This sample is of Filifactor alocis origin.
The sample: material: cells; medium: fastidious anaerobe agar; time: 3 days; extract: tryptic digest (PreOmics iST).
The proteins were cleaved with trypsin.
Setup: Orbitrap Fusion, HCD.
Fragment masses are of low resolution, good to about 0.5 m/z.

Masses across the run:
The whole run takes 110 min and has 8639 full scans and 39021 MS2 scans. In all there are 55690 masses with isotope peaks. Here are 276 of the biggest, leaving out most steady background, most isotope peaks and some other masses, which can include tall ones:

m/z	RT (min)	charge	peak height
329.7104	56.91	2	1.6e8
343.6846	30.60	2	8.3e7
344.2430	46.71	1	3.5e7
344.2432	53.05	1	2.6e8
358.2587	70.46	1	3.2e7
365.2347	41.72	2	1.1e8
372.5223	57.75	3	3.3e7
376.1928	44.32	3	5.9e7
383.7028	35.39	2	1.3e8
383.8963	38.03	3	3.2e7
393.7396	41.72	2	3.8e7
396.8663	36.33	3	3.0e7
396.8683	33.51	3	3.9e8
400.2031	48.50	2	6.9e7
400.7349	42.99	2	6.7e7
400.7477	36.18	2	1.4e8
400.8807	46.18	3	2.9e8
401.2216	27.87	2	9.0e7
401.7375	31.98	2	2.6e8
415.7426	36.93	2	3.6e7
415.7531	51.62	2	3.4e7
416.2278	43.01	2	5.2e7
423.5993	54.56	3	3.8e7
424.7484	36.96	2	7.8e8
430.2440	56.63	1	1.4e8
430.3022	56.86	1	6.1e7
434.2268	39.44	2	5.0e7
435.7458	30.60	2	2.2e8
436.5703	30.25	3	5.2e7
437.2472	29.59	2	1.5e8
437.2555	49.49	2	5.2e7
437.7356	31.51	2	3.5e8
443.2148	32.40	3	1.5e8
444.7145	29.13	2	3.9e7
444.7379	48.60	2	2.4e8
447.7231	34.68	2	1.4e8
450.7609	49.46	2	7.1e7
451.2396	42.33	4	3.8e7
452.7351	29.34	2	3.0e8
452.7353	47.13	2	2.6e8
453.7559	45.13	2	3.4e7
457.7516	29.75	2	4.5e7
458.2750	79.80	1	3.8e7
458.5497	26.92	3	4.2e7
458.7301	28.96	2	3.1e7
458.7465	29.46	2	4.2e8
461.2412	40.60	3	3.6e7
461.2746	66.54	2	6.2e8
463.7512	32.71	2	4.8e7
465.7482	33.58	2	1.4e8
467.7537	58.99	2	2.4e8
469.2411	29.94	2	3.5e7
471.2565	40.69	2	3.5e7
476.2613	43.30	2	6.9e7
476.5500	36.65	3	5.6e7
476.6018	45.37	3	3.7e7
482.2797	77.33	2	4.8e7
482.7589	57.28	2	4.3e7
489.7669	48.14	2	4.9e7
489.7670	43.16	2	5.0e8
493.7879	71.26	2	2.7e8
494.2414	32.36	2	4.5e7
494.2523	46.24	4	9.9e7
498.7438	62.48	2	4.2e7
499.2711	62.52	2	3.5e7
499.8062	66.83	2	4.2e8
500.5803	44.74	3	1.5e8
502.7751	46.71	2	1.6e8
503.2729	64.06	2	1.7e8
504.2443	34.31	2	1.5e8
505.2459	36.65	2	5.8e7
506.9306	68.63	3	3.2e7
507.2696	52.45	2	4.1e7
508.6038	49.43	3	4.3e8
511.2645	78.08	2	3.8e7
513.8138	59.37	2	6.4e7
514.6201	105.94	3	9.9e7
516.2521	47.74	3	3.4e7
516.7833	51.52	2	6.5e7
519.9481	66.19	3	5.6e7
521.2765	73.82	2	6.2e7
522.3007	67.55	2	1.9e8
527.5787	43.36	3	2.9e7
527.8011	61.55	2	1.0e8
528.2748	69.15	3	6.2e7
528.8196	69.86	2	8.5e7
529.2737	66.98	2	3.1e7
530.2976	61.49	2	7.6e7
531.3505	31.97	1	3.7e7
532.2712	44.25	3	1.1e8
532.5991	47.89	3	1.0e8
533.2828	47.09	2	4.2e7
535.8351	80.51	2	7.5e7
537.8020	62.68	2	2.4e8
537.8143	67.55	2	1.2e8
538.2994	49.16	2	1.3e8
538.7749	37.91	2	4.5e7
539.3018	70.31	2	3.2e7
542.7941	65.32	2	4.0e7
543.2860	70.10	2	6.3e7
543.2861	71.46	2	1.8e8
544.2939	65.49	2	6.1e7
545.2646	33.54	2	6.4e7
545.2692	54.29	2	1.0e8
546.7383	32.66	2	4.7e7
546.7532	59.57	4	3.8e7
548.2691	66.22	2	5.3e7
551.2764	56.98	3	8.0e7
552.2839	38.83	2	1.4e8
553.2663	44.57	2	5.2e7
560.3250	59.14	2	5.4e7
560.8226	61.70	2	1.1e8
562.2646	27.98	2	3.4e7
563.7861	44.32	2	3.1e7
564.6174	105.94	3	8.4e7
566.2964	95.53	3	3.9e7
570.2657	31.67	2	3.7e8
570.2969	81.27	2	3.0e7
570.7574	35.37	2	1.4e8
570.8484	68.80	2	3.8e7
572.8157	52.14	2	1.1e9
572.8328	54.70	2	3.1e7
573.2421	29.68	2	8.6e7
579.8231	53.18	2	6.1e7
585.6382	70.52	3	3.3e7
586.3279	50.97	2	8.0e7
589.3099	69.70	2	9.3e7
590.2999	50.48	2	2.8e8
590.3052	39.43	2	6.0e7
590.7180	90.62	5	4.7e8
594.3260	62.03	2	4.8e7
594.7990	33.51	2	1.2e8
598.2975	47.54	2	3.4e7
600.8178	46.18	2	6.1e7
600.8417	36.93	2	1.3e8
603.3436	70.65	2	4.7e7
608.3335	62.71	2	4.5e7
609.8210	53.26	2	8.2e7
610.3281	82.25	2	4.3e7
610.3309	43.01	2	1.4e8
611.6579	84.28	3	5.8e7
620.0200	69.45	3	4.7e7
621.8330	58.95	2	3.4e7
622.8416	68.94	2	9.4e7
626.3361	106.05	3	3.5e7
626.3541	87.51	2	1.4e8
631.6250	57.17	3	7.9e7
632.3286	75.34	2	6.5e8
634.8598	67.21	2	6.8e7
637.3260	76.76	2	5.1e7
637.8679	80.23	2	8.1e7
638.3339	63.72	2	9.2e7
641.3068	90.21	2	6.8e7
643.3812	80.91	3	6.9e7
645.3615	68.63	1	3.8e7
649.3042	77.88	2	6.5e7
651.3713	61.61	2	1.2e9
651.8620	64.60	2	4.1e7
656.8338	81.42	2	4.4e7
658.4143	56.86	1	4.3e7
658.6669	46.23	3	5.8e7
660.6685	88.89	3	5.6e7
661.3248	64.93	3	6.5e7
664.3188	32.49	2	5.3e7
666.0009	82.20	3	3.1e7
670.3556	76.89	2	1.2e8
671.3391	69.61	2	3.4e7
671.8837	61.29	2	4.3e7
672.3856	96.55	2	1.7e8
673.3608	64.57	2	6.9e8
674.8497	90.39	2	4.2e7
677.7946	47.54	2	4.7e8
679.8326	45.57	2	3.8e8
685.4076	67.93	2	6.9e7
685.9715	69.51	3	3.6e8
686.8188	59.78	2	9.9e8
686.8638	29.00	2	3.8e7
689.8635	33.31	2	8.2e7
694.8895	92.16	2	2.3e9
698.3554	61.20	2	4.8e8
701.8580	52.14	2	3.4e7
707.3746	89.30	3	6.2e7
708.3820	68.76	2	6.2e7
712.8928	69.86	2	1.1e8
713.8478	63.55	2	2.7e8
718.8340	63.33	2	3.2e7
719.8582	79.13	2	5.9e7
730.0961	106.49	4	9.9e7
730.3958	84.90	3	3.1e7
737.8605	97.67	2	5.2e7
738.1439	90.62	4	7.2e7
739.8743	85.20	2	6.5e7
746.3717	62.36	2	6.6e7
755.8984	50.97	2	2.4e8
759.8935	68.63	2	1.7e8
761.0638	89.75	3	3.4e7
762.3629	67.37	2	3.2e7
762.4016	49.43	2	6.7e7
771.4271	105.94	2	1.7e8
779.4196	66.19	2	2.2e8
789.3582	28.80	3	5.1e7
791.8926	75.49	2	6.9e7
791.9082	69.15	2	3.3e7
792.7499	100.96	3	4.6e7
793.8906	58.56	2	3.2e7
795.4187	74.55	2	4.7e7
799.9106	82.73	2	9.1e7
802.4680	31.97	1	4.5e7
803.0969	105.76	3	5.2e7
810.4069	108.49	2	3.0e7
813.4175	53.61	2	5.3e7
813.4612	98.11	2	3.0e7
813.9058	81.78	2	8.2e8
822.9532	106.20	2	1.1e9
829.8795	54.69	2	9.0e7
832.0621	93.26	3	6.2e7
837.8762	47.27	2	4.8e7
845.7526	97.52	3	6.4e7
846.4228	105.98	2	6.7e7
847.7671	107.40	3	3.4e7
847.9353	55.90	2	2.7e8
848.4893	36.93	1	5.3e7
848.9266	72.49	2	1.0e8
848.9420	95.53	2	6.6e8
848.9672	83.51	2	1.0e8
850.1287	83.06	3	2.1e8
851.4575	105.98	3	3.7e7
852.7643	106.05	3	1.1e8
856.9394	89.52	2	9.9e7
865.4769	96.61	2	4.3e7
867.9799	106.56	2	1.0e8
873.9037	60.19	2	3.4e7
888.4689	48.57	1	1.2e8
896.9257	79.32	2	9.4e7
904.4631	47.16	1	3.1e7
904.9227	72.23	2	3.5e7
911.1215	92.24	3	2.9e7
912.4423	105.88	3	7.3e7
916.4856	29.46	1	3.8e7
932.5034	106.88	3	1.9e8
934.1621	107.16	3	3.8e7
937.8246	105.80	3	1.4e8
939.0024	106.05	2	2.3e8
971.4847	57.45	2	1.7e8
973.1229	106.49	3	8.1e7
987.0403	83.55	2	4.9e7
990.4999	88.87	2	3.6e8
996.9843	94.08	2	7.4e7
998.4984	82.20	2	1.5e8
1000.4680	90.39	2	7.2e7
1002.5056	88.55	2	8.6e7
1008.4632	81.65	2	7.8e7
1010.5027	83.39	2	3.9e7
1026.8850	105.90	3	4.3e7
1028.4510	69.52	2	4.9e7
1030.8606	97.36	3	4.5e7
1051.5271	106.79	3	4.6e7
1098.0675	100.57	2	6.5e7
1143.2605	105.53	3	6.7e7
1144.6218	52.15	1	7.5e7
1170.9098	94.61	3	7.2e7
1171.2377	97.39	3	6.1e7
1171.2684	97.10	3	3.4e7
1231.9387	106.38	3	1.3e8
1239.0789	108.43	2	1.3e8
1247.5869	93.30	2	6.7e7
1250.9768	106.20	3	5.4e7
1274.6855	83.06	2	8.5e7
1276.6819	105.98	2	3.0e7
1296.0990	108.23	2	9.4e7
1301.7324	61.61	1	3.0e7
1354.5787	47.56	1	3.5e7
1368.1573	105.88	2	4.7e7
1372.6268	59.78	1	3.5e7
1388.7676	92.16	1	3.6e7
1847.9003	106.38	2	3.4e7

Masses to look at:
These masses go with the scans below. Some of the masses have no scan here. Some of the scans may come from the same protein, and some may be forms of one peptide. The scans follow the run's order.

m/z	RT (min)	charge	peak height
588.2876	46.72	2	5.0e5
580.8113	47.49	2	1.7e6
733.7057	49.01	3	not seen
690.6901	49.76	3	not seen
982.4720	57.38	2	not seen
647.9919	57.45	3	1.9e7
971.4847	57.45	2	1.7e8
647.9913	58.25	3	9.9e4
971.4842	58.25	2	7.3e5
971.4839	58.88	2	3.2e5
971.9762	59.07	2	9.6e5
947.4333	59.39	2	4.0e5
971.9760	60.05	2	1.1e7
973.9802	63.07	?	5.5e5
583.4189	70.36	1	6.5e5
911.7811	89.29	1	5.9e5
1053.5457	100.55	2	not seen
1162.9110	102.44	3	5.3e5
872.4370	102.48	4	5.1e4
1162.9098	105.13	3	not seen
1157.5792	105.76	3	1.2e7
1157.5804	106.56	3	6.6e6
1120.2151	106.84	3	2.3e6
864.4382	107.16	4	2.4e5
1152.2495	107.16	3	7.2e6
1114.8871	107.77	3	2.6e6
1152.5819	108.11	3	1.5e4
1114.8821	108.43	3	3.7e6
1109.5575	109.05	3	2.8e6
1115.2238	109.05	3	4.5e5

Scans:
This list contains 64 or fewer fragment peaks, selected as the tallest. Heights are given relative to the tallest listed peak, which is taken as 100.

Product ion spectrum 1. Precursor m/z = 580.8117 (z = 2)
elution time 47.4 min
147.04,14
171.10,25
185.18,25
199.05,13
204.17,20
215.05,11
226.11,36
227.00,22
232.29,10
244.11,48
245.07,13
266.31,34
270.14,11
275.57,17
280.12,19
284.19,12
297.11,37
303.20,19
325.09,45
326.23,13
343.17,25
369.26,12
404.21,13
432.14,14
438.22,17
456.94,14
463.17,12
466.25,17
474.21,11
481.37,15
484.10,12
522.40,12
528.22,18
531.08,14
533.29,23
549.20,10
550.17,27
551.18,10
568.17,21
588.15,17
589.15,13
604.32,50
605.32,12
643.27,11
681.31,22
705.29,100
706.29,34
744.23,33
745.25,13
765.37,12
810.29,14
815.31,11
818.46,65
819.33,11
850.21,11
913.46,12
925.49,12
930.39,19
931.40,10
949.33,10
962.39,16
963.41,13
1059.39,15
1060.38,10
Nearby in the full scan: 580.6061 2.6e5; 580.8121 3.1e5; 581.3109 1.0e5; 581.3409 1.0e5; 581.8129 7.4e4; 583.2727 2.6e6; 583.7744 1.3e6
Fragment assignments: 147.04 y1, 204.17 y2, 303.20 y3, 404.21 y4, 533.29 y5, 604.32 y6, 705.29 y7, 818.46 y8, 244.11 b2, 343.17 b3, 226.11 b2-18, 325.09 b3-18, 438.22 b4-18, 605.32 y6 M+1, 706.29 y7 M+1, 819.33 y8 M+1
Ranking:
1. ENVLTAETVGK (confident)

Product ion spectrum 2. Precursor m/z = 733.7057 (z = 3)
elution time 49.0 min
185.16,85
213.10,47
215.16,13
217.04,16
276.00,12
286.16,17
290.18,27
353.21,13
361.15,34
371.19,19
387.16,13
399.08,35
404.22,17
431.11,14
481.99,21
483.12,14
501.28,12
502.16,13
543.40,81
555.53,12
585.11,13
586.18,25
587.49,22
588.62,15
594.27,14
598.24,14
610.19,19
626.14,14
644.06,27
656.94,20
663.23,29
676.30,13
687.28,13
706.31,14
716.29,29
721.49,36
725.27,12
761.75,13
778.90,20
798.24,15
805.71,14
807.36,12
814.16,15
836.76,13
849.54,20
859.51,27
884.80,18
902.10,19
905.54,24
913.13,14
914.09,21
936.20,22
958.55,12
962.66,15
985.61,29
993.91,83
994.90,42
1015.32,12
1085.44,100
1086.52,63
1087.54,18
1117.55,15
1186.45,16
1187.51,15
Fragment assignments: 276.00 y2, 404.22 y3, 687.28 y6, 859.51 y8, 1085.44 y10, 543.40 y10^2, 1186.45 y11, 594.27 y11^2, 721.49 y14^2, 814.16 y16^2, 849.54 y17^2, 914.09 y18^2, 993.91 y19^2, 663.23 y19^3, 213.10 b2, 502.16 b4, 962.66 b19^2, 387.16 y3-17, 626.14 b6-18, 798.24 b8-17, 185.16 a2, 644.06 b6 or y12^2, 1086.52 y10 M+1, 1187.51 y11 M+1
Ranking:
1. LVC(cam)EAANGPTTPEGDVALKEK (confident)

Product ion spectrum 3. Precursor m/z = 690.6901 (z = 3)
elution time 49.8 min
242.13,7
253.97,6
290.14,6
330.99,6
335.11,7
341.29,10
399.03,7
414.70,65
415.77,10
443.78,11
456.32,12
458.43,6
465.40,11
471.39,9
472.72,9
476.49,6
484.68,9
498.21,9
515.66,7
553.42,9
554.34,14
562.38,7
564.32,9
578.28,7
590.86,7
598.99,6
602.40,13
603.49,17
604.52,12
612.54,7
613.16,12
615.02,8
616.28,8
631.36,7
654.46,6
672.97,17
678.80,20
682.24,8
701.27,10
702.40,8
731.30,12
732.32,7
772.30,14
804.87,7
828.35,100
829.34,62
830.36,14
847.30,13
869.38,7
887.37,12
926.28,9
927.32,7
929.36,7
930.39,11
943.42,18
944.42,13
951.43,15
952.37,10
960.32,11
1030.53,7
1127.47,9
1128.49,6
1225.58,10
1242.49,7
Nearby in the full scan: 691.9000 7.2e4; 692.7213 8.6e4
Fragment assignments: 602.40 y6, 731.30 y7, 828.35 y8, 414.70 y8^2, 929.36 y9, 465.40 y9^2, 1030.53 y10, 515.66 y10^2, 1127.47 y11, 564.32 y11^2, 341.29 b3, 701.27 b6, 772.30 b7, 443.78 b8^2, 943.42 b9, 1242.49 b12, 869.38 b8-17, 926.28 b9-17, 562.38 b11-18^2, 732.32 y7 M+1, 829.34 y8 M+1, 927.32 b9-17 M+1, 944.42 b9 M+1, 1128.49 y11 M+1
Ranking:
1. KLVC(cam)EAANGPTTPEGDVALK (confident)

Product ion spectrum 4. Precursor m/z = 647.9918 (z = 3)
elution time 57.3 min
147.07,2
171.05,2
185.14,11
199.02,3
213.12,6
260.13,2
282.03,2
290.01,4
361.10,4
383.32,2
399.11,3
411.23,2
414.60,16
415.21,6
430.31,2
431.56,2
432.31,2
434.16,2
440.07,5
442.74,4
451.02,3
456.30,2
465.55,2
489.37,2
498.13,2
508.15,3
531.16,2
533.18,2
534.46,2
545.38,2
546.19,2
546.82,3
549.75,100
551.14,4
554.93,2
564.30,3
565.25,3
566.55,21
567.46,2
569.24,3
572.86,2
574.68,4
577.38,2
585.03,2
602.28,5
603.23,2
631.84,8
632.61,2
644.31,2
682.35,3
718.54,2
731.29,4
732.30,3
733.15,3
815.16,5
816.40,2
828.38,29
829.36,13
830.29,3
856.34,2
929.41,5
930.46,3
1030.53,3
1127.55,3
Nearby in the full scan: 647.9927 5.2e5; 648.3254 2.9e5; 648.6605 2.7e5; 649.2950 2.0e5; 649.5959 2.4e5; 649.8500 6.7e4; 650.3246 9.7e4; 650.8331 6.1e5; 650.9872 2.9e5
Relative to scan 3, this peptide measures about 128.09 Da lighter. The peaks in common include scan 3's y6, y7, y8, y8^2, y9, y10, y11 and y11^2. Shifted by that mass: scan 3's b3 to 213.12 (b2 here), b7 to 644.31 (b6 here).
Fragment assignments: 147.07 y1, 260.13 y2, 430.31 y4, 545.38 y5, 602.28 y6, 731.29 y7, 828.38 y8, 414.60 y8^2, 929.41 y9, 1030.53 y10, 1127.55 y11, 564.30 y11^2, 213.12 b2, 644.31 b6, 498.13 b10-18^2, 185.14 a2, 603.23 y6 M+1, 829.36 y8 M+1, 930.46 y9 M+1
Ranking:
1. LVC(cam)EAANGPTTPEGDVALK (confident)

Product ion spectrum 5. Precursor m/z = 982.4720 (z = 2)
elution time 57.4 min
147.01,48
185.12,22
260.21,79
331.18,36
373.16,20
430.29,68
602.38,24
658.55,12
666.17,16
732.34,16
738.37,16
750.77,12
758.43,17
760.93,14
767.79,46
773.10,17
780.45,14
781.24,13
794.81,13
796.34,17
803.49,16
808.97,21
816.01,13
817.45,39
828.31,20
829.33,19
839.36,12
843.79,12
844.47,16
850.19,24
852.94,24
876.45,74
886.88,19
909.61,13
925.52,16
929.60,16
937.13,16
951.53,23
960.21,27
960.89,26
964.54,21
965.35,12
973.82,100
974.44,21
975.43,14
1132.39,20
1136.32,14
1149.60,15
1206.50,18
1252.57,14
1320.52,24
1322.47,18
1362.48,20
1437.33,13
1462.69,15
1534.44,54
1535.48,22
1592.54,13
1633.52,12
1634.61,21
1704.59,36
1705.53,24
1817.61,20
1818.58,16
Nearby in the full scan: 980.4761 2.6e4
Compared with scan 4, the neutral mass is about 21.98 Da heavier. The peaks in common include scan 4's y1, y2, y4 and y6. Shifted by that mass: scan 4's y8 to 850.19, y9 to 951.53, y11 to 1149.60.
Fragment assignments: 147.01 y1, 260.21 y2, 331.18 y3, 430.29 y4, 602.38 y6, 850.19 y8, 951.53 y9, 1149.60 y11, 1206.50 y12, 1320.52 y13, 1462.69 y15, 796.34 y16^2, 876.45 y17^2, 373.16 b3, 758.43 b7, 1362.48 b13, 1534.44 b15, 1633.52 b16, 1704.59 b17, 1817.61 b18, 1132.39 y11-17, 185.12 a2, 973.82 prec-18^2, 1535.48 b15 M+1, 1705.53 b17 M+1, 1818.58 b18 M+1
Ranking:
1. LVC(cam)EAANGPTTPEGDVALK plus a sodium ion in place of a proton (+21.982 Da), site not determined (fairly confident)

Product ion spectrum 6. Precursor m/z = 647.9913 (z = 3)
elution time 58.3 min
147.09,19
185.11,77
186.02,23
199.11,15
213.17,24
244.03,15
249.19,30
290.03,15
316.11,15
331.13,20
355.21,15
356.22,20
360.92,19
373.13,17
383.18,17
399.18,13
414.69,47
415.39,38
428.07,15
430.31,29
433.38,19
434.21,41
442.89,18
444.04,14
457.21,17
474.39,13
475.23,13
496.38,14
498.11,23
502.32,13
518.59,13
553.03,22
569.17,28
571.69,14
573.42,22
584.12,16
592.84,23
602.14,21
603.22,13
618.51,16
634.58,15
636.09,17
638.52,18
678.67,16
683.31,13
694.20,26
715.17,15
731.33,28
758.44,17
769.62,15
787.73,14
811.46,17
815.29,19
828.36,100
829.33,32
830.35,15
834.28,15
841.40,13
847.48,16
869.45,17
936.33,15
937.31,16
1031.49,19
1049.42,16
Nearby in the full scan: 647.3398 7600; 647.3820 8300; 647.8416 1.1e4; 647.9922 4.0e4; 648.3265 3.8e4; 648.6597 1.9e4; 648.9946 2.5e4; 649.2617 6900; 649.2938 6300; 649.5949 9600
The same precursor as scan 4. Shared peaks include scan 4's b2, y1, y4, y7, y8 and y8^2.
Fragment assignments: 147.09 y1, 331.13 y3, 430.31 y4, 731.33 y7, 828.36 y8, 414.69 y8^2, 592.84 y12^2, 213.17 b2, 373.13 b3, 815.29 b8, 185.11 a2, 829.33 y8 M+1
Ranking:
1. LVC(cam)EAANGPTTPEGDVALK (confident)

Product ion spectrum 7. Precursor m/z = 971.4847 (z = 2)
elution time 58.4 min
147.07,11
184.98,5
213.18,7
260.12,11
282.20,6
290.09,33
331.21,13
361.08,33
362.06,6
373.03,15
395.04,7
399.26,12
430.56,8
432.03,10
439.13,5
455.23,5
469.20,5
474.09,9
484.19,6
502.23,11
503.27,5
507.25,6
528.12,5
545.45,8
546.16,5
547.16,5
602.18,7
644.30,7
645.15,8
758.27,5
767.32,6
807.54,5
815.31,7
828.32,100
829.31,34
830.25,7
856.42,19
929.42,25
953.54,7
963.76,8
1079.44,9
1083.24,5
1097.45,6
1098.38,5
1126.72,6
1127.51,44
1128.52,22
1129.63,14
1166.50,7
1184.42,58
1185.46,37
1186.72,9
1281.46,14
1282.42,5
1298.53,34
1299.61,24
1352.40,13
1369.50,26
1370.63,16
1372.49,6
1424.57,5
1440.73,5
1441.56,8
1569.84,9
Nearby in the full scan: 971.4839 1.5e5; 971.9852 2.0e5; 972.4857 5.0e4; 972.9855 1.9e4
The same neutral mass as scan 4, in a different charge state. The peaks in common include that scan's b2, b6, y1, y2, y6, y8, y9 and y11.
Fragment assignments: 147.07 y1, 260.12 y2, 331.21 y3, 602.18 y6, 828.32 y8, 929.42 y9, 1127.51 y11, 1184.42 y12, 1298.53 y13, 1369.50 y14, 1440.73 y15, 1569.84 y16, 213.18 b2, 373.03 b3, 502.23 b4, 644.30 b6, 758.27 b7, 815.31 b8, 528.12 y5-17, 1166.50 y12-18, 1281.46 y13-17, 856.42 y17-18^2, 484.19 b4-18, 1097.45 b11-17, 184.98 a2, 474.09 a4, 829.31 y8 M+1, 1128.52 y11 M+1, 1185.46 y12 M+1, 1282.42 y13-17 M+1, 1299.61 y13 M+1, 1370.63 y14 M+1
Ranking:
1. LVC(cam)EAANGPTTPEGDVALK (confident)

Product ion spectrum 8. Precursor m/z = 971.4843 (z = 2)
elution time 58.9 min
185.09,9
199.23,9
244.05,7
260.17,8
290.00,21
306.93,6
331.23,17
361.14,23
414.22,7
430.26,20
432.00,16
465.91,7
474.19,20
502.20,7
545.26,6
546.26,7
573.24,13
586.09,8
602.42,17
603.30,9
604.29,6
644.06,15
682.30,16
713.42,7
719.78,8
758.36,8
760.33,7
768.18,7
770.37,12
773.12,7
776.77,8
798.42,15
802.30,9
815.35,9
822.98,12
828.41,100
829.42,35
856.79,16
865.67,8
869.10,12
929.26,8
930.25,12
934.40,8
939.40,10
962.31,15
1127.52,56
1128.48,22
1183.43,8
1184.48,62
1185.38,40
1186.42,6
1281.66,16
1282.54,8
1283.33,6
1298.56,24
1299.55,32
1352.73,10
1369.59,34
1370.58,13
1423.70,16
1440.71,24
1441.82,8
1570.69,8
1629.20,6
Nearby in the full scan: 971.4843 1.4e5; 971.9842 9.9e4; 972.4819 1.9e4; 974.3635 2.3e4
Same neutral mass as scan 4, at another charge, but 2 min later. Shared peaks include that scan's y2, y4, y6, y8 and y11.
Fragment assignments: 260.17 y2, 331.23 y3, 430.26 y4, 602.42 y6, 828.41 y8, 1127.52 y11, 1184.48 y12, 1298.56 y13, 1369.59 y14, 1440.71 y15, 865.67 y17^2, 502.20 b4, 573.24 b5, 758.36 b7, 815.35 b8, 713.42 y7-18, 1281.66 y13-17, 1423.70 y15-17, 798.42 b8-17, 185.09 a2, 474.19 a4, 962.31 prec-18^2, 603.30 y6 M+1, 829.42 y8 M+1, 1128.48 y11 M+1, 1185.38 y12 M+1, 1282.54 y13-17 M+1, 1370.58 y14 M+1, 1441.82 y15 M+1
Ranking:
1. LVC(cam)EAANGPTTPEGDVALK (confident)

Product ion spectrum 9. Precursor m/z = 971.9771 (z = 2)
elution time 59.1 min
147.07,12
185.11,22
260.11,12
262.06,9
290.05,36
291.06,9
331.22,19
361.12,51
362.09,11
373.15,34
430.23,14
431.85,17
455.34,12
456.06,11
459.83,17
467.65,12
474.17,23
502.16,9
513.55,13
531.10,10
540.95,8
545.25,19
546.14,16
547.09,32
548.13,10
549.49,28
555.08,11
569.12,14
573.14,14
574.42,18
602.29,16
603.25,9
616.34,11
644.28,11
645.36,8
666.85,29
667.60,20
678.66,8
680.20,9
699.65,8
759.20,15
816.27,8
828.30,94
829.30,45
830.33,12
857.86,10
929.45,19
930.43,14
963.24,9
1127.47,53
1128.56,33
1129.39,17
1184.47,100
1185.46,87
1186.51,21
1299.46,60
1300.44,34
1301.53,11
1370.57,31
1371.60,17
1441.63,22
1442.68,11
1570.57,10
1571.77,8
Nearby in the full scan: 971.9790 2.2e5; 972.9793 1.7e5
Compared with scan 7, the neutral mass is about 0.98 Da heavier. Shared peaks include scan 7's y1, y2, y3, y6, y8, y9, y11 and y12.
Fragment assignments: 147.07 y1, 260.11 y2, 331.22 y3, 430.23 y4, 545.25 y5, 602.29 y6, 828.30 y8, 929.45 y9, 1127.47 y11, 1184.47 y12, 1299.46 y13, 1370.57 y14, 1441.63 y15, 1570.57 y16, 373.15 b3, 502.16 b4, 573.14 b5, 644.28 b6, 759.20 b7, 816.27 b8, 699.65 b14^2, 555.08 b5-18, 185.11 a2, 474.17 a4, 829.30 y8 M+1, 930.43 y9 M+1, 1128.56 y11 M+1, 1185.46 y12 M+1, 1300.44 y13 M+1, 1371.60 y14 M+1, 1442.68 y15 M+1
Ranking:
1. LVC(cam)EAAN(deam)GPTTPEGDVALK (confident)

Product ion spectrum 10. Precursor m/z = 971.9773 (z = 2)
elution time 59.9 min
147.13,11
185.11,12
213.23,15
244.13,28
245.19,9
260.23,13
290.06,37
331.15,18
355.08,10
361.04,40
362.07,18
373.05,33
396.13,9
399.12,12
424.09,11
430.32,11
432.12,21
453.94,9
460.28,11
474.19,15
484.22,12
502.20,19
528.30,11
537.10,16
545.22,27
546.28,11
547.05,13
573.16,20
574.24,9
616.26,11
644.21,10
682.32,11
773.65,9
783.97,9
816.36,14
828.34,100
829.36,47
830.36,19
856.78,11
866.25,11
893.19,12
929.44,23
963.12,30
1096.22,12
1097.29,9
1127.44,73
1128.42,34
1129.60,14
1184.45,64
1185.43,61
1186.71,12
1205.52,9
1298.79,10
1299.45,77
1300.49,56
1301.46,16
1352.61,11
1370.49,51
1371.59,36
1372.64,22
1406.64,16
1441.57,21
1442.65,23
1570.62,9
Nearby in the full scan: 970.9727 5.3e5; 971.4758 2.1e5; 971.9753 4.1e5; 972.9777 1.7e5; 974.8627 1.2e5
Same precursor as scan 9. Shared peaks include scan 9's y8, y9, y11, y12, y13, y14, y15 and y16.
Fragment assignments: 331.15 y3, 430.32 y4, 545.22 y5, 828.34 y8, 929.44 y9, 1127.44 y11, 1184.45 y12, 1299.45 y13, 1370.49 y14, 1441.57 y15, 1570.62 y16, 866.25 y17^2, 373.05 b3, 502.20 b4, 573.16 b5, 644.21 b6, 816.36 b8, 856.78 y17-18^2, 355.08 b3-18, 484.22 b4-18, 185.11 a2, 474.19 a4, 616.26 a6, 963.12 prec-18^2, 546.28 y5 M+1, 574.24 b5 M+1, 829.36 y8 M+1, 1128.42 y11 M+1, 1300.49 y13 M+1, 1371.59 y14 M+1
Ranking:
1. LVC(cam)EAAN(deam)GPTTPEGDVALK (confident)

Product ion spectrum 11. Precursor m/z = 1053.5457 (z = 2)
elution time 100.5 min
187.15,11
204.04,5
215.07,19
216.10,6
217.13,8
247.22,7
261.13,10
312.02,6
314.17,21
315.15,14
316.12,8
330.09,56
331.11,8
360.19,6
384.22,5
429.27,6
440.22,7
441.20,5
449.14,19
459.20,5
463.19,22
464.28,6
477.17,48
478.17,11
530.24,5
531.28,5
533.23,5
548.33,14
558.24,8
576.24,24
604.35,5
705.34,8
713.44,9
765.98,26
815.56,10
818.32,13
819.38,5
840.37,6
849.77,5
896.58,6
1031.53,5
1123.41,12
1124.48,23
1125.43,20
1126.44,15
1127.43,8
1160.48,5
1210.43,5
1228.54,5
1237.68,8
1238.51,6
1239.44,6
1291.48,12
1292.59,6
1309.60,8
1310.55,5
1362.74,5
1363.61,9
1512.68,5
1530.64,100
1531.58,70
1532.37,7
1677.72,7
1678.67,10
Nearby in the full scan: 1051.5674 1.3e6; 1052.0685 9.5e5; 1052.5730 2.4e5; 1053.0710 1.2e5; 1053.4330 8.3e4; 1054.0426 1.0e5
Compared with scan 1, the neutral mass is about 945.47 Da heavier. Recurring here: that scan's y2, y5, y6, y7 and y8.
Fragment assignments: 204.04 y2, 533.23 y5, 604.35 y6, 705.34 y7, 818.32 y8, 1031.53 y10, 1160.48 y11, 1291.48 y12, 1362.74 y13, 1530.64 y15, 765.98 y15^2, 217.13 b2, 330.09 b3, 477.17 b4, 576.24 b5, 187.15 y2-17, 1512.68 y15-18, 312.02 b3-18, 459.20 b4-18, 558.24 b5-18, 449.14 a4, 548.33 a5, 815.56 b8 or y16^2, 478.17 b4 M+1, 819.38 y8 M+1, 1292.59 y12 M+1, 1531.58 y15 M+1
Ranking:
1. TDIFVPAAMENVLTAETVGK (confident)

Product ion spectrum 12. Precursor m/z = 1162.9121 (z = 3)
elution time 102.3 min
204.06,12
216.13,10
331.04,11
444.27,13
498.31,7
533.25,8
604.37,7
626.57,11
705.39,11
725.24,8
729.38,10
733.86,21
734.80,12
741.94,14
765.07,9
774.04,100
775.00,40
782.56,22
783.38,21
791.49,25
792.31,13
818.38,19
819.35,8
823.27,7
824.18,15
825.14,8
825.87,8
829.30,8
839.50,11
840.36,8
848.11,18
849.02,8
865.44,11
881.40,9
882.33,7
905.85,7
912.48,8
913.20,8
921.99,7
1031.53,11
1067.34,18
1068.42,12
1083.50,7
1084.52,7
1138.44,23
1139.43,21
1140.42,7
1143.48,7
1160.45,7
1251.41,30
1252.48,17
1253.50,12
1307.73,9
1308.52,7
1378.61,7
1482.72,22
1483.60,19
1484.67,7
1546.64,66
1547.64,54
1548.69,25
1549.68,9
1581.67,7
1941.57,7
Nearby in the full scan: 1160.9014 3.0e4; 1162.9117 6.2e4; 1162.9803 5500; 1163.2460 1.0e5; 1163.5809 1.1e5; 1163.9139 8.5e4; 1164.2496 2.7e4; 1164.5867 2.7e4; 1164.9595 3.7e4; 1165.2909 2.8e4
Against scan 11, this peptide measures about 1380.64 Da heavier. The peaks in common include scan 11's y2, y5, y6, y7, y8, y10 and y11.
Fragment assignments: 204.06 y2, 533.25 y5, 604.37 y6, 705.39 y7, 818.38 y8, 1031.53 y10, 1160.45 y11, 1307.73 y12, 1378.61 y13, 725.24 y14^2, 1546.64 y15, 774.04 y15^2, 823.27 y16^2, 881.40 b7, 1067.34 b8, 1138.44 b9, 1251.41 b10, 626.57 b10^2, 733.86 b12^2, 1581.67 b13, 791.49 b13^2, 848.11 b14^2, 1143.48 y11-17, 912.48 b15-18^2, 819.35 y8 M+1, 1068.42 b8 M+1, 1139.43 b9 M+1, 1252.48 b10 M+1, 1547.64 y15 M+1
Ranking:
1. KITM(ox)DEFWALNTDIFVPAAM(ox)ENVLTAETVGK (confident)

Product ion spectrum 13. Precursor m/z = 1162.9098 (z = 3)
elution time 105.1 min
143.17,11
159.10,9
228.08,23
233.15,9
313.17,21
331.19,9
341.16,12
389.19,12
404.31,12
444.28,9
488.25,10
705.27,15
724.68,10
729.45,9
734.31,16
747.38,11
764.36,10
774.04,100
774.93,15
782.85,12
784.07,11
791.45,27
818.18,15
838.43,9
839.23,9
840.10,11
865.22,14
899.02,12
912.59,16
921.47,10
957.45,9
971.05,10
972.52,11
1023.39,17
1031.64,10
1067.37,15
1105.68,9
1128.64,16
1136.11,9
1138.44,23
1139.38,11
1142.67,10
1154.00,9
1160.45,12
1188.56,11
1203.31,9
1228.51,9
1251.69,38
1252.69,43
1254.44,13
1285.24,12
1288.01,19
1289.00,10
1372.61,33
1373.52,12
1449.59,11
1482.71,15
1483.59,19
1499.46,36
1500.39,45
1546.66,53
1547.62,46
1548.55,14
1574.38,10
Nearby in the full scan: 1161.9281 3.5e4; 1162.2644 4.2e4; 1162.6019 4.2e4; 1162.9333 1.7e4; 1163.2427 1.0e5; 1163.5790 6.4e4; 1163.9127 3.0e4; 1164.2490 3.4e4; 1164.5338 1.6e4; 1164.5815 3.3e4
Same precursor as scan 12, but 3 min later. The peaks in common include scan 12's b8, b9, b10, b13^2, y7, y11, y15 and y15^2.
Fragment assignments: 705.27 y7, 1160.45 y11, 1449.59 y14, 1546.66 y15, 774.04 y15^2, 1499.46 y27^2, 734.31 b6, 1067.37 b8, 1138.44 b9, 1251.69 b10, 791.45 b13^2, 921.47 b15^2, 971.05 b16^2, 1228.51 b21^2, 159.10 imm W, 1139.38 b9 M+1, 1547.62 y15 M+1
Ranking:
1. KITM(ox)DEFWALNTDIFVPAAM(ox)ENVLTAETVGK (confident)

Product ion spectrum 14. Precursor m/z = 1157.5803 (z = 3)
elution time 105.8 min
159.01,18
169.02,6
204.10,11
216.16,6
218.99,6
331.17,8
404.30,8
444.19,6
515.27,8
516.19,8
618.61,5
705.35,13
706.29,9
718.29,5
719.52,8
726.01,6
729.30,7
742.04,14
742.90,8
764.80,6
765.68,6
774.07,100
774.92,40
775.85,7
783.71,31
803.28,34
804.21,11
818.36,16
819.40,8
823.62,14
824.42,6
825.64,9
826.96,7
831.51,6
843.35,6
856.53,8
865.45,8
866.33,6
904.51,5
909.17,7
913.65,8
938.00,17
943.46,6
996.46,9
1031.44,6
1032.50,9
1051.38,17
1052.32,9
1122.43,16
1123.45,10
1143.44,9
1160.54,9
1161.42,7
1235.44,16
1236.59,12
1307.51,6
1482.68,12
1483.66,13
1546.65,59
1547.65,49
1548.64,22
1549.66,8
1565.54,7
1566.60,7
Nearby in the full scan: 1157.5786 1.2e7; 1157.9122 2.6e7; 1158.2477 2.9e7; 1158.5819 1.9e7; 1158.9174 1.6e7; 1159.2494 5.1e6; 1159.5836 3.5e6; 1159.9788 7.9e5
Compared with scan 13, the neutral mass is about 15.99 Da lighter. The peaks in common include that scan's y7, y11, y15 and y15^2. Moved by the same mass, divided by the ion's charge: that scan's b6 to 718.29, b8 to 1051.38, b9 to 1122.43, b10 to 1235.44, b13^2 to 783.71.
Fragment assignments: 204.10 y2, 404.30 y4, 705.35 y7, 818.36 y8, 1031.44 y10, 1160.54 y11, 1307.51 y12, 1546.65 y15, 774.07 y15^2, 823.62 y16^2, 718.29 b6, 865.45 b7, 1051.38 b8, 1122.43 b9, 1235.44 b10, 726.01 b12^2, 1565.54 b13, 783.71 b13^2, 913.65 b15^2, 515.27 y5-18, 1143.44 y11-17, 764.80 y15-18^2, 904.51 b15-18^2, 516.19 y5-17 or y10^2, 159.01 imm W, 819.40 y8 M+1, 1052.32 b8 M+1, 1123.45 b9 M+1, 1161.42 y11 M+1, 1236.59 b10 M+1, 1547.65 y15 M+1, 1566.60 b13 M+1
Ranking:
1. KITMDEFWALNTDIFVPAAM(ox)ENVLTAETVGK (confident)

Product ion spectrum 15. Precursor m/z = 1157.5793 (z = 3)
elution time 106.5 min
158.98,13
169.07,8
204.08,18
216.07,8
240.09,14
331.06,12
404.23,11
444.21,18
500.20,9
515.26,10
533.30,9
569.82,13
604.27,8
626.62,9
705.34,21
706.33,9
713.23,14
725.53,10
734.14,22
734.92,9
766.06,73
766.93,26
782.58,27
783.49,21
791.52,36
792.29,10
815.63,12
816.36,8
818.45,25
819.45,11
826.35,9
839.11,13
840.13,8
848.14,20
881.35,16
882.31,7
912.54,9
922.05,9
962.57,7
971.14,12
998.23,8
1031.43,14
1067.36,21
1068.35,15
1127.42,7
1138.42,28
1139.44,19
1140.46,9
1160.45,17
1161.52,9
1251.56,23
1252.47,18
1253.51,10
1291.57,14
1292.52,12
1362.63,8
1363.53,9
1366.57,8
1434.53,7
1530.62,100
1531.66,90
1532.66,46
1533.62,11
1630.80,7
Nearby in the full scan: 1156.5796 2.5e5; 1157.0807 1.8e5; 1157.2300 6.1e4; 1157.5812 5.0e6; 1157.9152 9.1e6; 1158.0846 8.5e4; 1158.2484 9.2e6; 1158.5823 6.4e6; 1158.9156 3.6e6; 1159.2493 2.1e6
The same precursor as scan 14. A modification may sit on another residue here, which would move the fragments between the two sites. Shared peaks include that scan's y2, y4, y7, y8, y10 and y11.
Fragment assignments: 204.08 y2, 404.23 y4, 533.30 y5, 604.27 y6, 705.34 y7, 818.45 y8, 1031.43 y10, 1160.45 y11, 1291.57 y12, 1362.63 y13, 1530.62 y15, 766.06 y15^2, 815.63 y16^2, 881.35 b7, 1067.36 b8, 1138.42 b9, 569.82 b9^2, 1251.56 b10, 791.52 b13^2, 848.14 b14^2, 971.14 b16^2, 1434.53 b25^2, 515.26 y5-18, 912.54 b15-18^2, 734.14 b6 or b12^2, 158.98 imm W, 706.33 y7 M+1, 819.45 y8 M+1, 882.31 b7 M+1, 1068.35 b8 M+1, 1139.44 b9 M+1, 1161.52 y11 M+1, 1252.47 b10 M+1, 1292.52 y12 M+1, 1531.66 y15 M+1
Ranking:
1. KITM(ox)DEFWALNTDIFVPAAMENVLTAETVGK (confident)

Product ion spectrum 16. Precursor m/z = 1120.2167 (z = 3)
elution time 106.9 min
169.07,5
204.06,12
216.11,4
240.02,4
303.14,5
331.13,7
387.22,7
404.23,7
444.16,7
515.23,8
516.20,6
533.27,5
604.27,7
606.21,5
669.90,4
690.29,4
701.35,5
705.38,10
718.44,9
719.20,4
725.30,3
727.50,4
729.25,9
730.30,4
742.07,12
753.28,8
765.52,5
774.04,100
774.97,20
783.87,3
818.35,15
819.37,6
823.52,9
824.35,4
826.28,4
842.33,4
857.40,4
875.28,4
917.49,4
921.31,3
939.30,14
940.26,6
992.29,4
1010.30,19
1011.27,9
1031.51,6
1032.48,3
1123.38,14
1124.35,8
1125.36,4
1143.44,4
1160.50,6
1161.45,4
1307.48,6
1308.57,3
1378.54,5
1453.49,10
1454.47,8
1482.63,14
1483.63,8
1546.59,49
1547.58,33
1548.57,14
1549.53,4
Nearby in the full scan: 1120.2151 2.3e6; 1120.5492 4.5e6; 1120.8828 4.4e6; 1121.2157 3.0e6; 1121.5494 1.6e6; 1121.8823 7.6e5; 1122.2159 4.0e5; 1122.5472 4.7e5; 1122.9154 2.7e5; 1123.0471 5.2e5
Compared with scan 15, the neutral mass is about 112.09 Da lighter. Recurring here: that scan's y2, y4, y5, y6, y7, y8, y10 and y11.
Fragment assignments: 204.06 y2, 303.14 y3, 404.23 y4, 533.27 y5, 604.27 y6, 705.38 y7, 818.35 y8, 917.49 y9, 1031.51 y10, 1160.50 y11, 1307.48 y12, 1546.59 y15, 774.04 y15^2, 823.52 y16^2, 606.21 b5, 753.28 b6, 939.30 b7, 1010.30 b8, 1123.38 b9, 1453.49 b12, 387.22 y4-17, 515.23 y5-18, 1143.44 y11-17, 921.31 b7-18, 992.29 b8-18, 819.37 y8 M+1, 940.26 b7 M+1, 1011.27 b8 M+1, 1032.48 y10 M+1, 1124.35 b9 M+1, 1161.45 y11 M+1, 1308.57 y12 M+1, 1454.47 b12 M+1, 1547.58 y15 M+1
Ranking:
1. ITM(ox)DEFWALNTDIFVPAAM(ox)ENVLTAETVGK (confident)

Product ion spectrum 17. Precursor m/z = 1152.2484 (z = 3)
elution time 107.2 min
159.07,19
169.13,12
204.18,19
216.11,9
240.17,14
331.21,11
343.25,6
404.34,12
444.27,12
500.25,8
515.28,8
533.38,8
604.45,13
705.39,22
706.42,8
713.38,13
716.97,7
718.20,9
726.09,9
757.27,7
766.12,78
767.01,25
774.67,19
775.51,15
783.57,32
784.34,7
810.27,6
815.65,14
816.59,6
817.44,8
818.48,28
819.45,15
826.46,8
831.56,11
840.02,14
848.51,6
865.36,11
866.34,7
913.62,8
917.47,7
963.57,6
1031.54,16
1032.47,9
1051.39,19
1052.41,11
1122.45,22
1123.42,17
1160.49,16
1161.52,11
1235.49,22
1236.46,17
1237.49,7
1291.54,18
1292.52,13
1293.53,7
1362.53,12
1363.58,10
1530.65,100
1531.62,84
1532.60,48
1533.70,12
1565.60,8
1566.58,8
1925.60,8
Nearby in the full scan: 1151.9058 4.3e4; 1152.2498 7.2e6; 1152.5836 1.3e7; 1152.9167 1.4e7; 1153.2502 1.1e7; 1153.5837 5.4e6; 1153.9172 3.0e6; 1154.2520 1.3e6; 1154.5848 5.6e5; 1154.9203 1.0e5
Compared with scan 15, the neutral mass is about 15.99 Da lighter. Shared peaks include scan 15's y8, y10, y11, y12, y13, y15, y15^2 and y16^2. Shifted by that mass, divided by the ion's charge: that scan's b7 to 865.36, b8 to 1051.39, b9 to 1122.45, b10 to 1235.49, b13^2 to 783.57.
Fragment assignments: 204.18 y2, 404.34 y4, 533.38 y5, 604.45 y6, 705.39 y7, 818.48 y8, 917.47 y9, 1031.54 y10, 1160.49 y11, 1291.54 y12, 1362.53 y13, 1530.65 y15, 766.12 y15^2, 815.65 y16^2, 343.25 b3, 718.20 b6, 865.36 b7, 1051.39 b8, 1122.45 b9, 1235.49 b10, 726.09 b12^2, 1565.60 b13, 783.57 b13^2, 840.02 b14^2, 913.62 b15^2, 515.28 y5-18, 159.07 imm W, 706.42 y7 M+1, 819.45 y8 M+1, 866.34 b7 M+1, 1032.47 y10 M+1, 1052.41 b8 M+1, 1123.42 b9 M+1, 1161.52 y11 M+1, 1236.46 b10 M+1, 1292.52 y12 M+1, 1363.58 y13 M+1, 1531.62 y15 M+1, 1566.58 b13 M+1
Ranking:
1. KITMDEFWALNTDIFVPAAMENVLTAETVGK (confident)

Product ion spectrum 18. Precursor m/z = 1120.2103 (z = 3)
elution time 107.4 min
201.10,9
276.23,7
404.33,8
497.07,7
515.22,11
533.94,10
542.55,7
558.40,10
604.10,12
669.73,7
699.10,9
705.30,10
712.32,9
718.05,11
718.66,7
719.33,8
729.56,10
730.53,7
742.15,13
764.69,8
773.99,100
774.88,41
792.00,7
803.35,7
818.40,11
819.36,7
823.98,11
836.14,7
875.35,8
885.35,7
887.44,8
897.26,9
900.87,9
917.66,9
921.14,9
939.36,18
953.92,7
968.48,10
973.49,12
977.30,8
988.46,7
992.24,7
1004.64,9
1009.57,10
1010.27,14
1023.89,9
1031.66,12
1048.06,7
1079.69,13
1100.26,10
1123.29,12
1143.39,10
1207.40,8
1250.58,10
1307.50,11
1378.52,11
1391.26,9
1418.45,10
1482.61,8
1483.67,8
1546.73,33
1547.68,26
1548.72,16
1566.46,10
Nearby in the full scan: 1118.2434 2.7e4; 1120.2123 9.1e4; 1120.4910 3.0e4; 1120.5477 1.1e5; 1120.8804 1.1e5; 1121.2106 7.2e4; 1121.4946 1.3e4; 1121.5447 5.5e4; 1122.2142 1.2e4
The same precursor as scan 16. Recurring here: that scan's y4, y6, y7, y8, y10, y12, y15 and y15^2.
Fragment assignments: 404.33 y4, 604.10 y6, 705.30 y7, 818.40 y8, 1031.66 y10, 1307.50 y12, 1378.52 y13, 1546.73 y15, 773.99 y15^2, 897.26 y17^2, 953.92 y18^2, 939.36 b7, 1010.27 b8, 1123.29 b9, 669.73 b11^2, 1566.46 b13, 1100.26 b19^2, 515.22 y5-18, 1143.39 y11-17, 921.14 b7-18, 992.24 b8-18, 819.36 y8 M+1, 1547.68 y15 M+1
Ranking:
1. ITM(ox)DEFWALNTDIFVPAAM(ox)ENVLTAETVGK (fairly confident)

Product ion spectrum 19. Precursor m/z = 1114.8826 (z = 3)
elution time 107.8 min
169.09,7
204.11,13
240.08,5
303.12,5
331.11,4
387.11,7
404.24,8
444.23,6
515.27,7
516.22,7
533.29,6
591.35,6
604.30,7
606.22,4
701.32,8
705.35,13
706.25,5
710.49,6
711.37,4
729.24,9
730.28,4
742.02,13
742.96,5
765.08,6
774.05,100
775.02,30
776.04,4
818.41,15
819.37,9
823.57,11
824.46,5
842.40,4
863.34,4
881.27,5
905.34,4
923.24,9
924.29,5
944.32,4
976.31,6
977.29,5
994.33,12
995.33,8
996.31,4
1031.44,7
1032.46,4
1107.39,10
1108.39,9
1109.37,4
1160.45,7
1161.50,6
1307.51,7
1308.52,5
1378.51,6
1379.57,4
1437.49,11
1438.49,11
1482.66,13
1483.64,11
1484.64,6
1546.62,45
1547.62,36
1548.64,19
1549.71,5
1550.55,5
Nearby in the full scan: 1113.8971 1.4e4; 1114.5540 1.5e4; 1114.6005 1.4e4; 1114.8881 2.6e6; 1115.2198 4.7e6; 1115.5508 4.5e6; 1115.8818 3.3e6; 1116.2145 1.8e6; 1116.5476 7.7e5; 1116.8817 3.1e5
Compared with scan 18, this peptide measures about 15.98 Da lighter. Shared peaks include scan 18's y6, y7, y8, y10, y12, y13, y15 and y15^2. Shifted by that mass: scan 18's b7 to 923.24, b8 to 994.33, b9 to 1107.39.
Fragment assignments: 204.11 y2, 303.12 y3, 404.24 y4, 533.29 y5, 604.30 y6, 705.35 y7, 818.41 y8, 1031.44 y10, 1160.45 y11, 1307.51 y12, 1378.51 y13, 1546.62 y15, 774.05 y15^2, 823.57 y16^2, 923.24 b7, 994.33 b8, 1107.39 b9, 1437.49 b12, 387.11 y4-17, 905.34 b7-18, 976.31 b8-18, 706.25 y7 M+1, 819.37 y8 M+1, 924.29 b7 M+1, 977.29 b8-18 M+1, 995.33 b8 M+1, 1032.46 y10 M+1, 1108.39 b9 M+1, 1161.50 y11 M+1, 1308.52 y12 M+1, 1379.57 y13 M+1, 1438.49 b12 M+1, 1547.62 y15 M+1
Ranking:
1. ITMDEFWALNTDIFVPAAM(ox)ENVLTAETVGK (confident)

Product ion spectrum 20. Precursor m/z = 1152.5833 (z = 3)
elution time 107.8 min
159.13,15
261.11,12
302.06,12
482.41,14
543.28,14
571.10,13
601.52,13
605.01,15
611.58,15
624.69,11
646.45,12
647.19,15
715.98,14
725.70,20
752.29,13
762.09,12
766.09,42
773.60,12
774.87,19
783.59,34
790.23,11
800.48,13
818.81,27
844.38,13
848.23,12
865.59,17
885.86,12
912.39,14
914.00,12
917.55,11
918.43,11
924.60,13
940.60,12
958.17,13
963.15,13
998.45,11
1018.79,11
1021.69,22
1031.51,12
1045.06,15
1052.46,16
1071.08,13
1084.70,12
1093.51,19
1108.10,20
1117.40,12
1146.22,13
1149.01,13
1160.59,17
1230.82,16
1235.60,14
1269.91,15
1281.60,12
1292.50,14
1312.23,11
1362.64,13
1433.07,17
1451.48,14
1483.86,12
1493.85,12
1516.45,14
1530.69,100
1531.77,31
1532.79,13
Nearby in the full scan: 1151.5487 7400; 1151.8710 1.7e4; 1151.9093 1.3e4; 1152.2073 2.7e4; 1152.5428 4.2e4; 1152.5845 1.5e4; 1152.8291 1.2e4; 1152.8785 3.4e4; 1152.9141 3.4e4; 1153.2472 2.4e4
Fragment assignments: 917.55 y9, 1031.51 y10, 1160.59 y11, 646.45 y12^2, 1362.64 y13, 1530.69 y15, 766.09 y15^2, 865.59 b7, 1235.60 b10, 783.59 b13^2, 963.15 b16^2, 1269.91 b22^2, 800.48 y8-18, 159.13 imm W, 1531.77 y15 M+1
Ranking:
1. KITMDEFWALNTDIFVPAAMENVLTAETVGK at M+1 (fairly confident)

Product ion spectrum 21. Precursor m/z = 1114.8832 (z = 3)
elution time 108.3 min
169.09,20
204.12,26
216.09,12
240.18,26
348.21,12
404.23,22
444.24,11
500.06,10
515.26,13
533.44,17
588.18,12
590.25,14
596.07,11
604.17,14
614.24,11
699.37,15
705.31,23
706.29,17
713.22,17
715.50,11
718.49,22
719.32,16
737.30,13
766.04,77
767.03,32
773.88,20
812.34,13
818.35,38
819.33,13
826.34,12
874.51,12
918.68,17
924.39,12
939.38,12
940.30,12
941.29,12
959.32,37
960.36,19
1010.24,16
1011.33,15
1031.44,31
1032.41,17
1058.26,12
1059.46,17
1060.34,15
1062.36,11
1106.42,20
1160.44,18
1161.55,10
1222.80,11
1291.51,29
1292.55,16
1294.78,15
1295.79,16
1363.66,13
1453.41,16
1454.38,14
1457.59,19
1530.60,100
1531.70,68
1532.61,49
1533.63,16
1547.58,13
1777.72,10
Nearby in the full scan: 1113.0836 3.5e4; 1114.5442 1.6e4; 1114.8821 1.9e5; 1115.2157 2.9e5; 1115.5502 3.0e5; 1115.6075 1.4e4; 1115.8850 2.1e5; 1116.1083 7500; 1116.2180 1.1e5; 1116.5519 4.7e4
The same precursor as scan 19. A modification may sit on another residue here, which would move the fragments between the two sites. The peaks in common include scan 19's y2, y4, y6, y7, y8, y10 and y11.
Fragment assignments: 204.12 y2, 404.23 y4, 604.17 y6, 705.31 y7, 818.35 y8, 1031.44 y10, 1160.44 y11, 1291.51 y12, 1530.60 y15, 766.04 y15^2, 1295.79 y24^2, 939.38 b7, 1010.24 b8, 1453.41 b12, 515.26 y5-18, 588.18 b5-18, 819.33 y8 M+1, 1032.41 y10 M+1, 1161.55 y11 M+1, 1292.55 y12 M+1, 1454.38 b12 M+1, 1531.70 y15 M+1
Ranking:
1. ITM(ox)DEFWALNTDIFVPAAMENVLTAETVGK (leaning)
2. ITMDEFW(ox)ALNTDIFVPAAMENVLTAETVGK (doubtful)
Localization is not certain.

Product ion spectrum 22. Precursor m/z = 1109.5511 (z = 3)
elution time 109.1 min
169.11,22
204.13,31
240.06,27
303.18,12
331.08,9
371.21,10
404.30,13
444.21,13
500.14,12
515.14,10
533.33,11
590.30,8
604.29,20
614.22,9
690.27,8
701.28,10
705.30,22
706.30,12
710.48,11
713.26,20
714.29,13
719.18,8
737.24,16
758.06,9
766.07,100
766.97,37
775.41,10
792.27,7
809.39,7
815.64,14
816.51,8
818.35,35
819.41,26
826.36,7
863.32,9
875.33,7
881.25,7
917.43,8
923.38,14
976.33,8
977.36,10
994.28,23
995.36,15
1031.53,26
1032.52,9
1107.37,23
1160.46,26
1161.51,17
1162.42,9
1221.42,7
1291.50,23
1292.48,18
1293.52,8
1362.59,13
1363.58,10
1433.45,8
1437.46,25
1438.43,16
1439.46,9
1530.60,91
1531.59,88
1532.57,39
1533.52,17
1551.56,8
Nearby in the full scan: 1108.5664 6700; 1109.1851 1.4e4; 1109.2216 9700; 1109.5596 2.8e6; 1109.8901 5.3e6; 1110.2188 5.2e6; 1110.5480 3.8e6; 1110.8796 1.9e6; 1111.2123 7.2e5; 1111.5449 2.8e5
Relative to scan 19, the neutral mass is about 15.99 Da lighter. Shared peaks include scan 19's b12, y2, y3, y6, y7, y8, y10 and y11. Moved by the same mass, divided by the ion's charge: scan 19's y12 to 1291.50, y13 to 1362.59, y15 to 1530.60, y15^2 to 766.07, y16^2 to 815.64.
Fragment assignments: 204.13 y2, 303.18 y3, 604.29 y6, 705.30 y7, 818.35 y8, 917.43 y9, 1031.53 y10, 1160.46 y11, 1291.50 y12, 1362.59 y13, 1530.60 y15, 766.07 y15^2, 815.64 y16^2, 590.30 b5, 737.24 b6, 923.38 b7, 994.28 b8, 1107.37 b9, 1221.42 b10, 1437.46 b12, 515.14 y5-18, 976.33 b8-18, 706.30 y7 M+1, 995.36 b8 M+1, 1032.52 y10 M+1, 1161.51 y11 M+1, 1292.48 y12 M+1, 1363.58 y13 M+1, 1438.43 b12 M+1, 1531.59 y15 M+1
Ranking:
1. ITMDEFWALNTDIFVPAAMENVLTAETVGK (confident)

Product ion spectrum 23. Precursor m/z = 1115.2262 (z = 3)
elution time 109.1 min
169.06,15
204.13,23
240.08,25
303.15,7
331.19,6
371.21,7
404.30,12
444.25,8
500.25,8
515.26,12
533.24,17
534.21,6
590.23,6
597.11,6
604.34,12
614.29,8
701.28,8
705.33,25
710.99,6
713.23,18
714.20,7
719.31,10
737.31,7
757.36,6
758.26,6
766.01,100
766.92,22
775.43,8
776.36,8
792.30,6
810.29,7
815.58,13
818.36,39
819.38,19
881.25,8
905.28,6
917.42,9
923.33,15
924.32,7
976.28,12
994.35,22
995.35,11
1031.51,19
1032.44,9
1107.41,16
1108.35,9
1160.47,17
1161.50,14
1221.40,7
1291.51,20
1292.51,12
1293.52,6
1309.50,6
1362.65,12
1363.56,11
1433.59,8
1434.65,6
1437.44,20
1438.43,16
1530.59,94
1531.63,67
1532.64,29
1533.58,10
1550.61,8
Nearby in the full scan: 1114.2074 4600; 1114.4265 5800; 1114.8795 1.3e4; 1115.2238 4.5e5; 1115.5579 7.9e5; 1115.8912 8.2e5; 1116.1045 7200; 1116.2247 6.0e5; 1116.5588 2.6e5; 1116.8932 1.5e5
Fragment assignments: 204.13 y2, 303.15 y3, 404.30 y4, 533.24 y5, 604.34 y6, 705.33 y7, 818.36 y8, 917.42 y9, 1031.51 y10, 1160.47 y11, 1291.51 y12, 1362.65 y13, 1433.59 y14, 590.23 b5, 737.31 b6, 923.33 b7, 994.35 b8, 1107.41 b9, 1221.40 b10, 1437.44 b12, 1550.61 b13, 515.26 y5-18, 905.28 b7-18, 976.28 b8-18, 719.31 b6-18 or b12^2, 534.21 y5 M+1, 819.38 y8 M+1, 924.32 b7 M+1, 995.35 b8 M+1, 1032.44 y10 M+1, 1108.35 b9 M+1, 1161.50 y11 M+1, 1292.51 y12 M+1, 1363.56 y13 M+1, 1434.65 y14 M+1, 1438.43 b12 M+1
Ranking:
1. ITMDEFWALNTDIFVP(ox)AAMENVLTAETVGK at M+1 (tentative)
2. ITMDEFWALNTDIFVPAAM(ox)ENVLTAETVGK at M+1 (doubtful)
Localization is not certain.

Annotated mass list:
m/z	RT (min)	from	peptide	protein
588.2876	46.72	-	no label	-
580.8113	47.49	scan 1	ENVLTAETVGK	gluD
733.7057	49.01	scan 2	LVC(cam)EAANGPTTPEGDVALKEK	gluD
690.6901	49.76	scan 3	KLVC(cam)EAANGPTTPEGDVALK	gluD
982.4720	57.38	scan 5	LVC(cam)EAANGPTTPEGDVALK, carrying a sodium ion in place of a proton (+21.982 Da) at an undetermined site	gluD
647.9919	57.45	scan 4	LVC(cam)EAANGPTTPEGDVALK	gluD
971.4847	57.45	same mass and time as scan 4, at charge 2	LVC(cam)EAANGPTTPEGDVALK	gluD
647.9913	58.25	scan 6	LVC(cam)EAANGPTTPEGDVALK	gluD
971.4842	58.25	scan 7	LVC(cam)EAANGPTTPEGDVALK	gluD
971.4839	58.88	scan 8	LVC(cam)EAANGPTTPEGDVALK	gluD
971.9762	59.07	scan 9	LVC(cam)EAAN(deam)GPTTPEGDVALK	gluD
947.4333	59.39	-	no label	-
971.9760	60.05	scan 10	LVC(cam)EAAN(deam)GPTTPEGDVALK	gluD
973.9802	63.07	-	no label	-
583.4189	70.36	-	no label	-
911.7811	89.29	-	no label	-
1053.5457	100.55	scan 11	TDIFVPAAMENVLTAETVGK	gluD
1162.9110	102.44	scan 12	KITM(ox)DEFWALNTDIFVPAAM(ox)ENVLTAETVGK	gluD
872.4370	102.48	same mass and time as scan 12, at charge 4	KITM(ox)DEFWALNTDIFVPAAM(ox)ENVLTAETVGK	gluD
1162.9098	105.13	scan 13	KITM(ox)DEFWALNTDIFVPAAM(ox)ENVLTAETVGK	gluD
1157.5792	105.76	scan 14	KITMDEFWALNTDIFVPAAM(ox)ENVLTAETVGK	gluD
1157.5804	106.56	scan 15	KITM(ox)DEFWALNTDIFVPAAMENVLTAETVGK	gluD
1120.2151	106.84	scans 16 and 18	ITM(ox)DEFWALNTDIFVPAAM(ox)ENVLTAETVGK	gluD
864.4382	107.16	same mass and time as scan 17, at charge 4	KITMDEFWALNTDIFVPAAMENVLTAETVGK	gluD
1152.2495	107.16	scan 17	KITMDEFWALNTDIFVPAAMENVLTAETVGK	gluD
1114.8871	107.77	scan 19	ITMDEFWALNTDIFVPAAM(ox)ENVLTAETVGK	gluD
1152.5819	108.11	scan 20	KITMDEFWALNTDIFVPAAMENVLTAETVGK at M+1	gluD
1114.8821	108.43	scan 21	ITM(ox)DEFWALNTDIFVPAAMENVLTAETVGK (site uncertain)	gluD
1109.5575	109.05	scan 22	ITMDEFWALNTDIFVPAAMENVLTAETVGK	gluD
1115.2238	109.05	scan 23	ITMDEFWALNTDIFVP(ox)AAMENVLTAETVGK at M+1 (site uncertain)	gluD

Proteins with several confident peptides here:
- Scans 1, 2, 3, 4, 5, 6, 7, 8, 9, 10, 11, 12, 13, 14, 15, 16, 17, 18, 19, 20, 21, 22 and 23: 7 peptides of Glutamate dehydrogenase (gluD, D6GU59). These scans cover residues 284-314 and 318-339 of its 423 residues.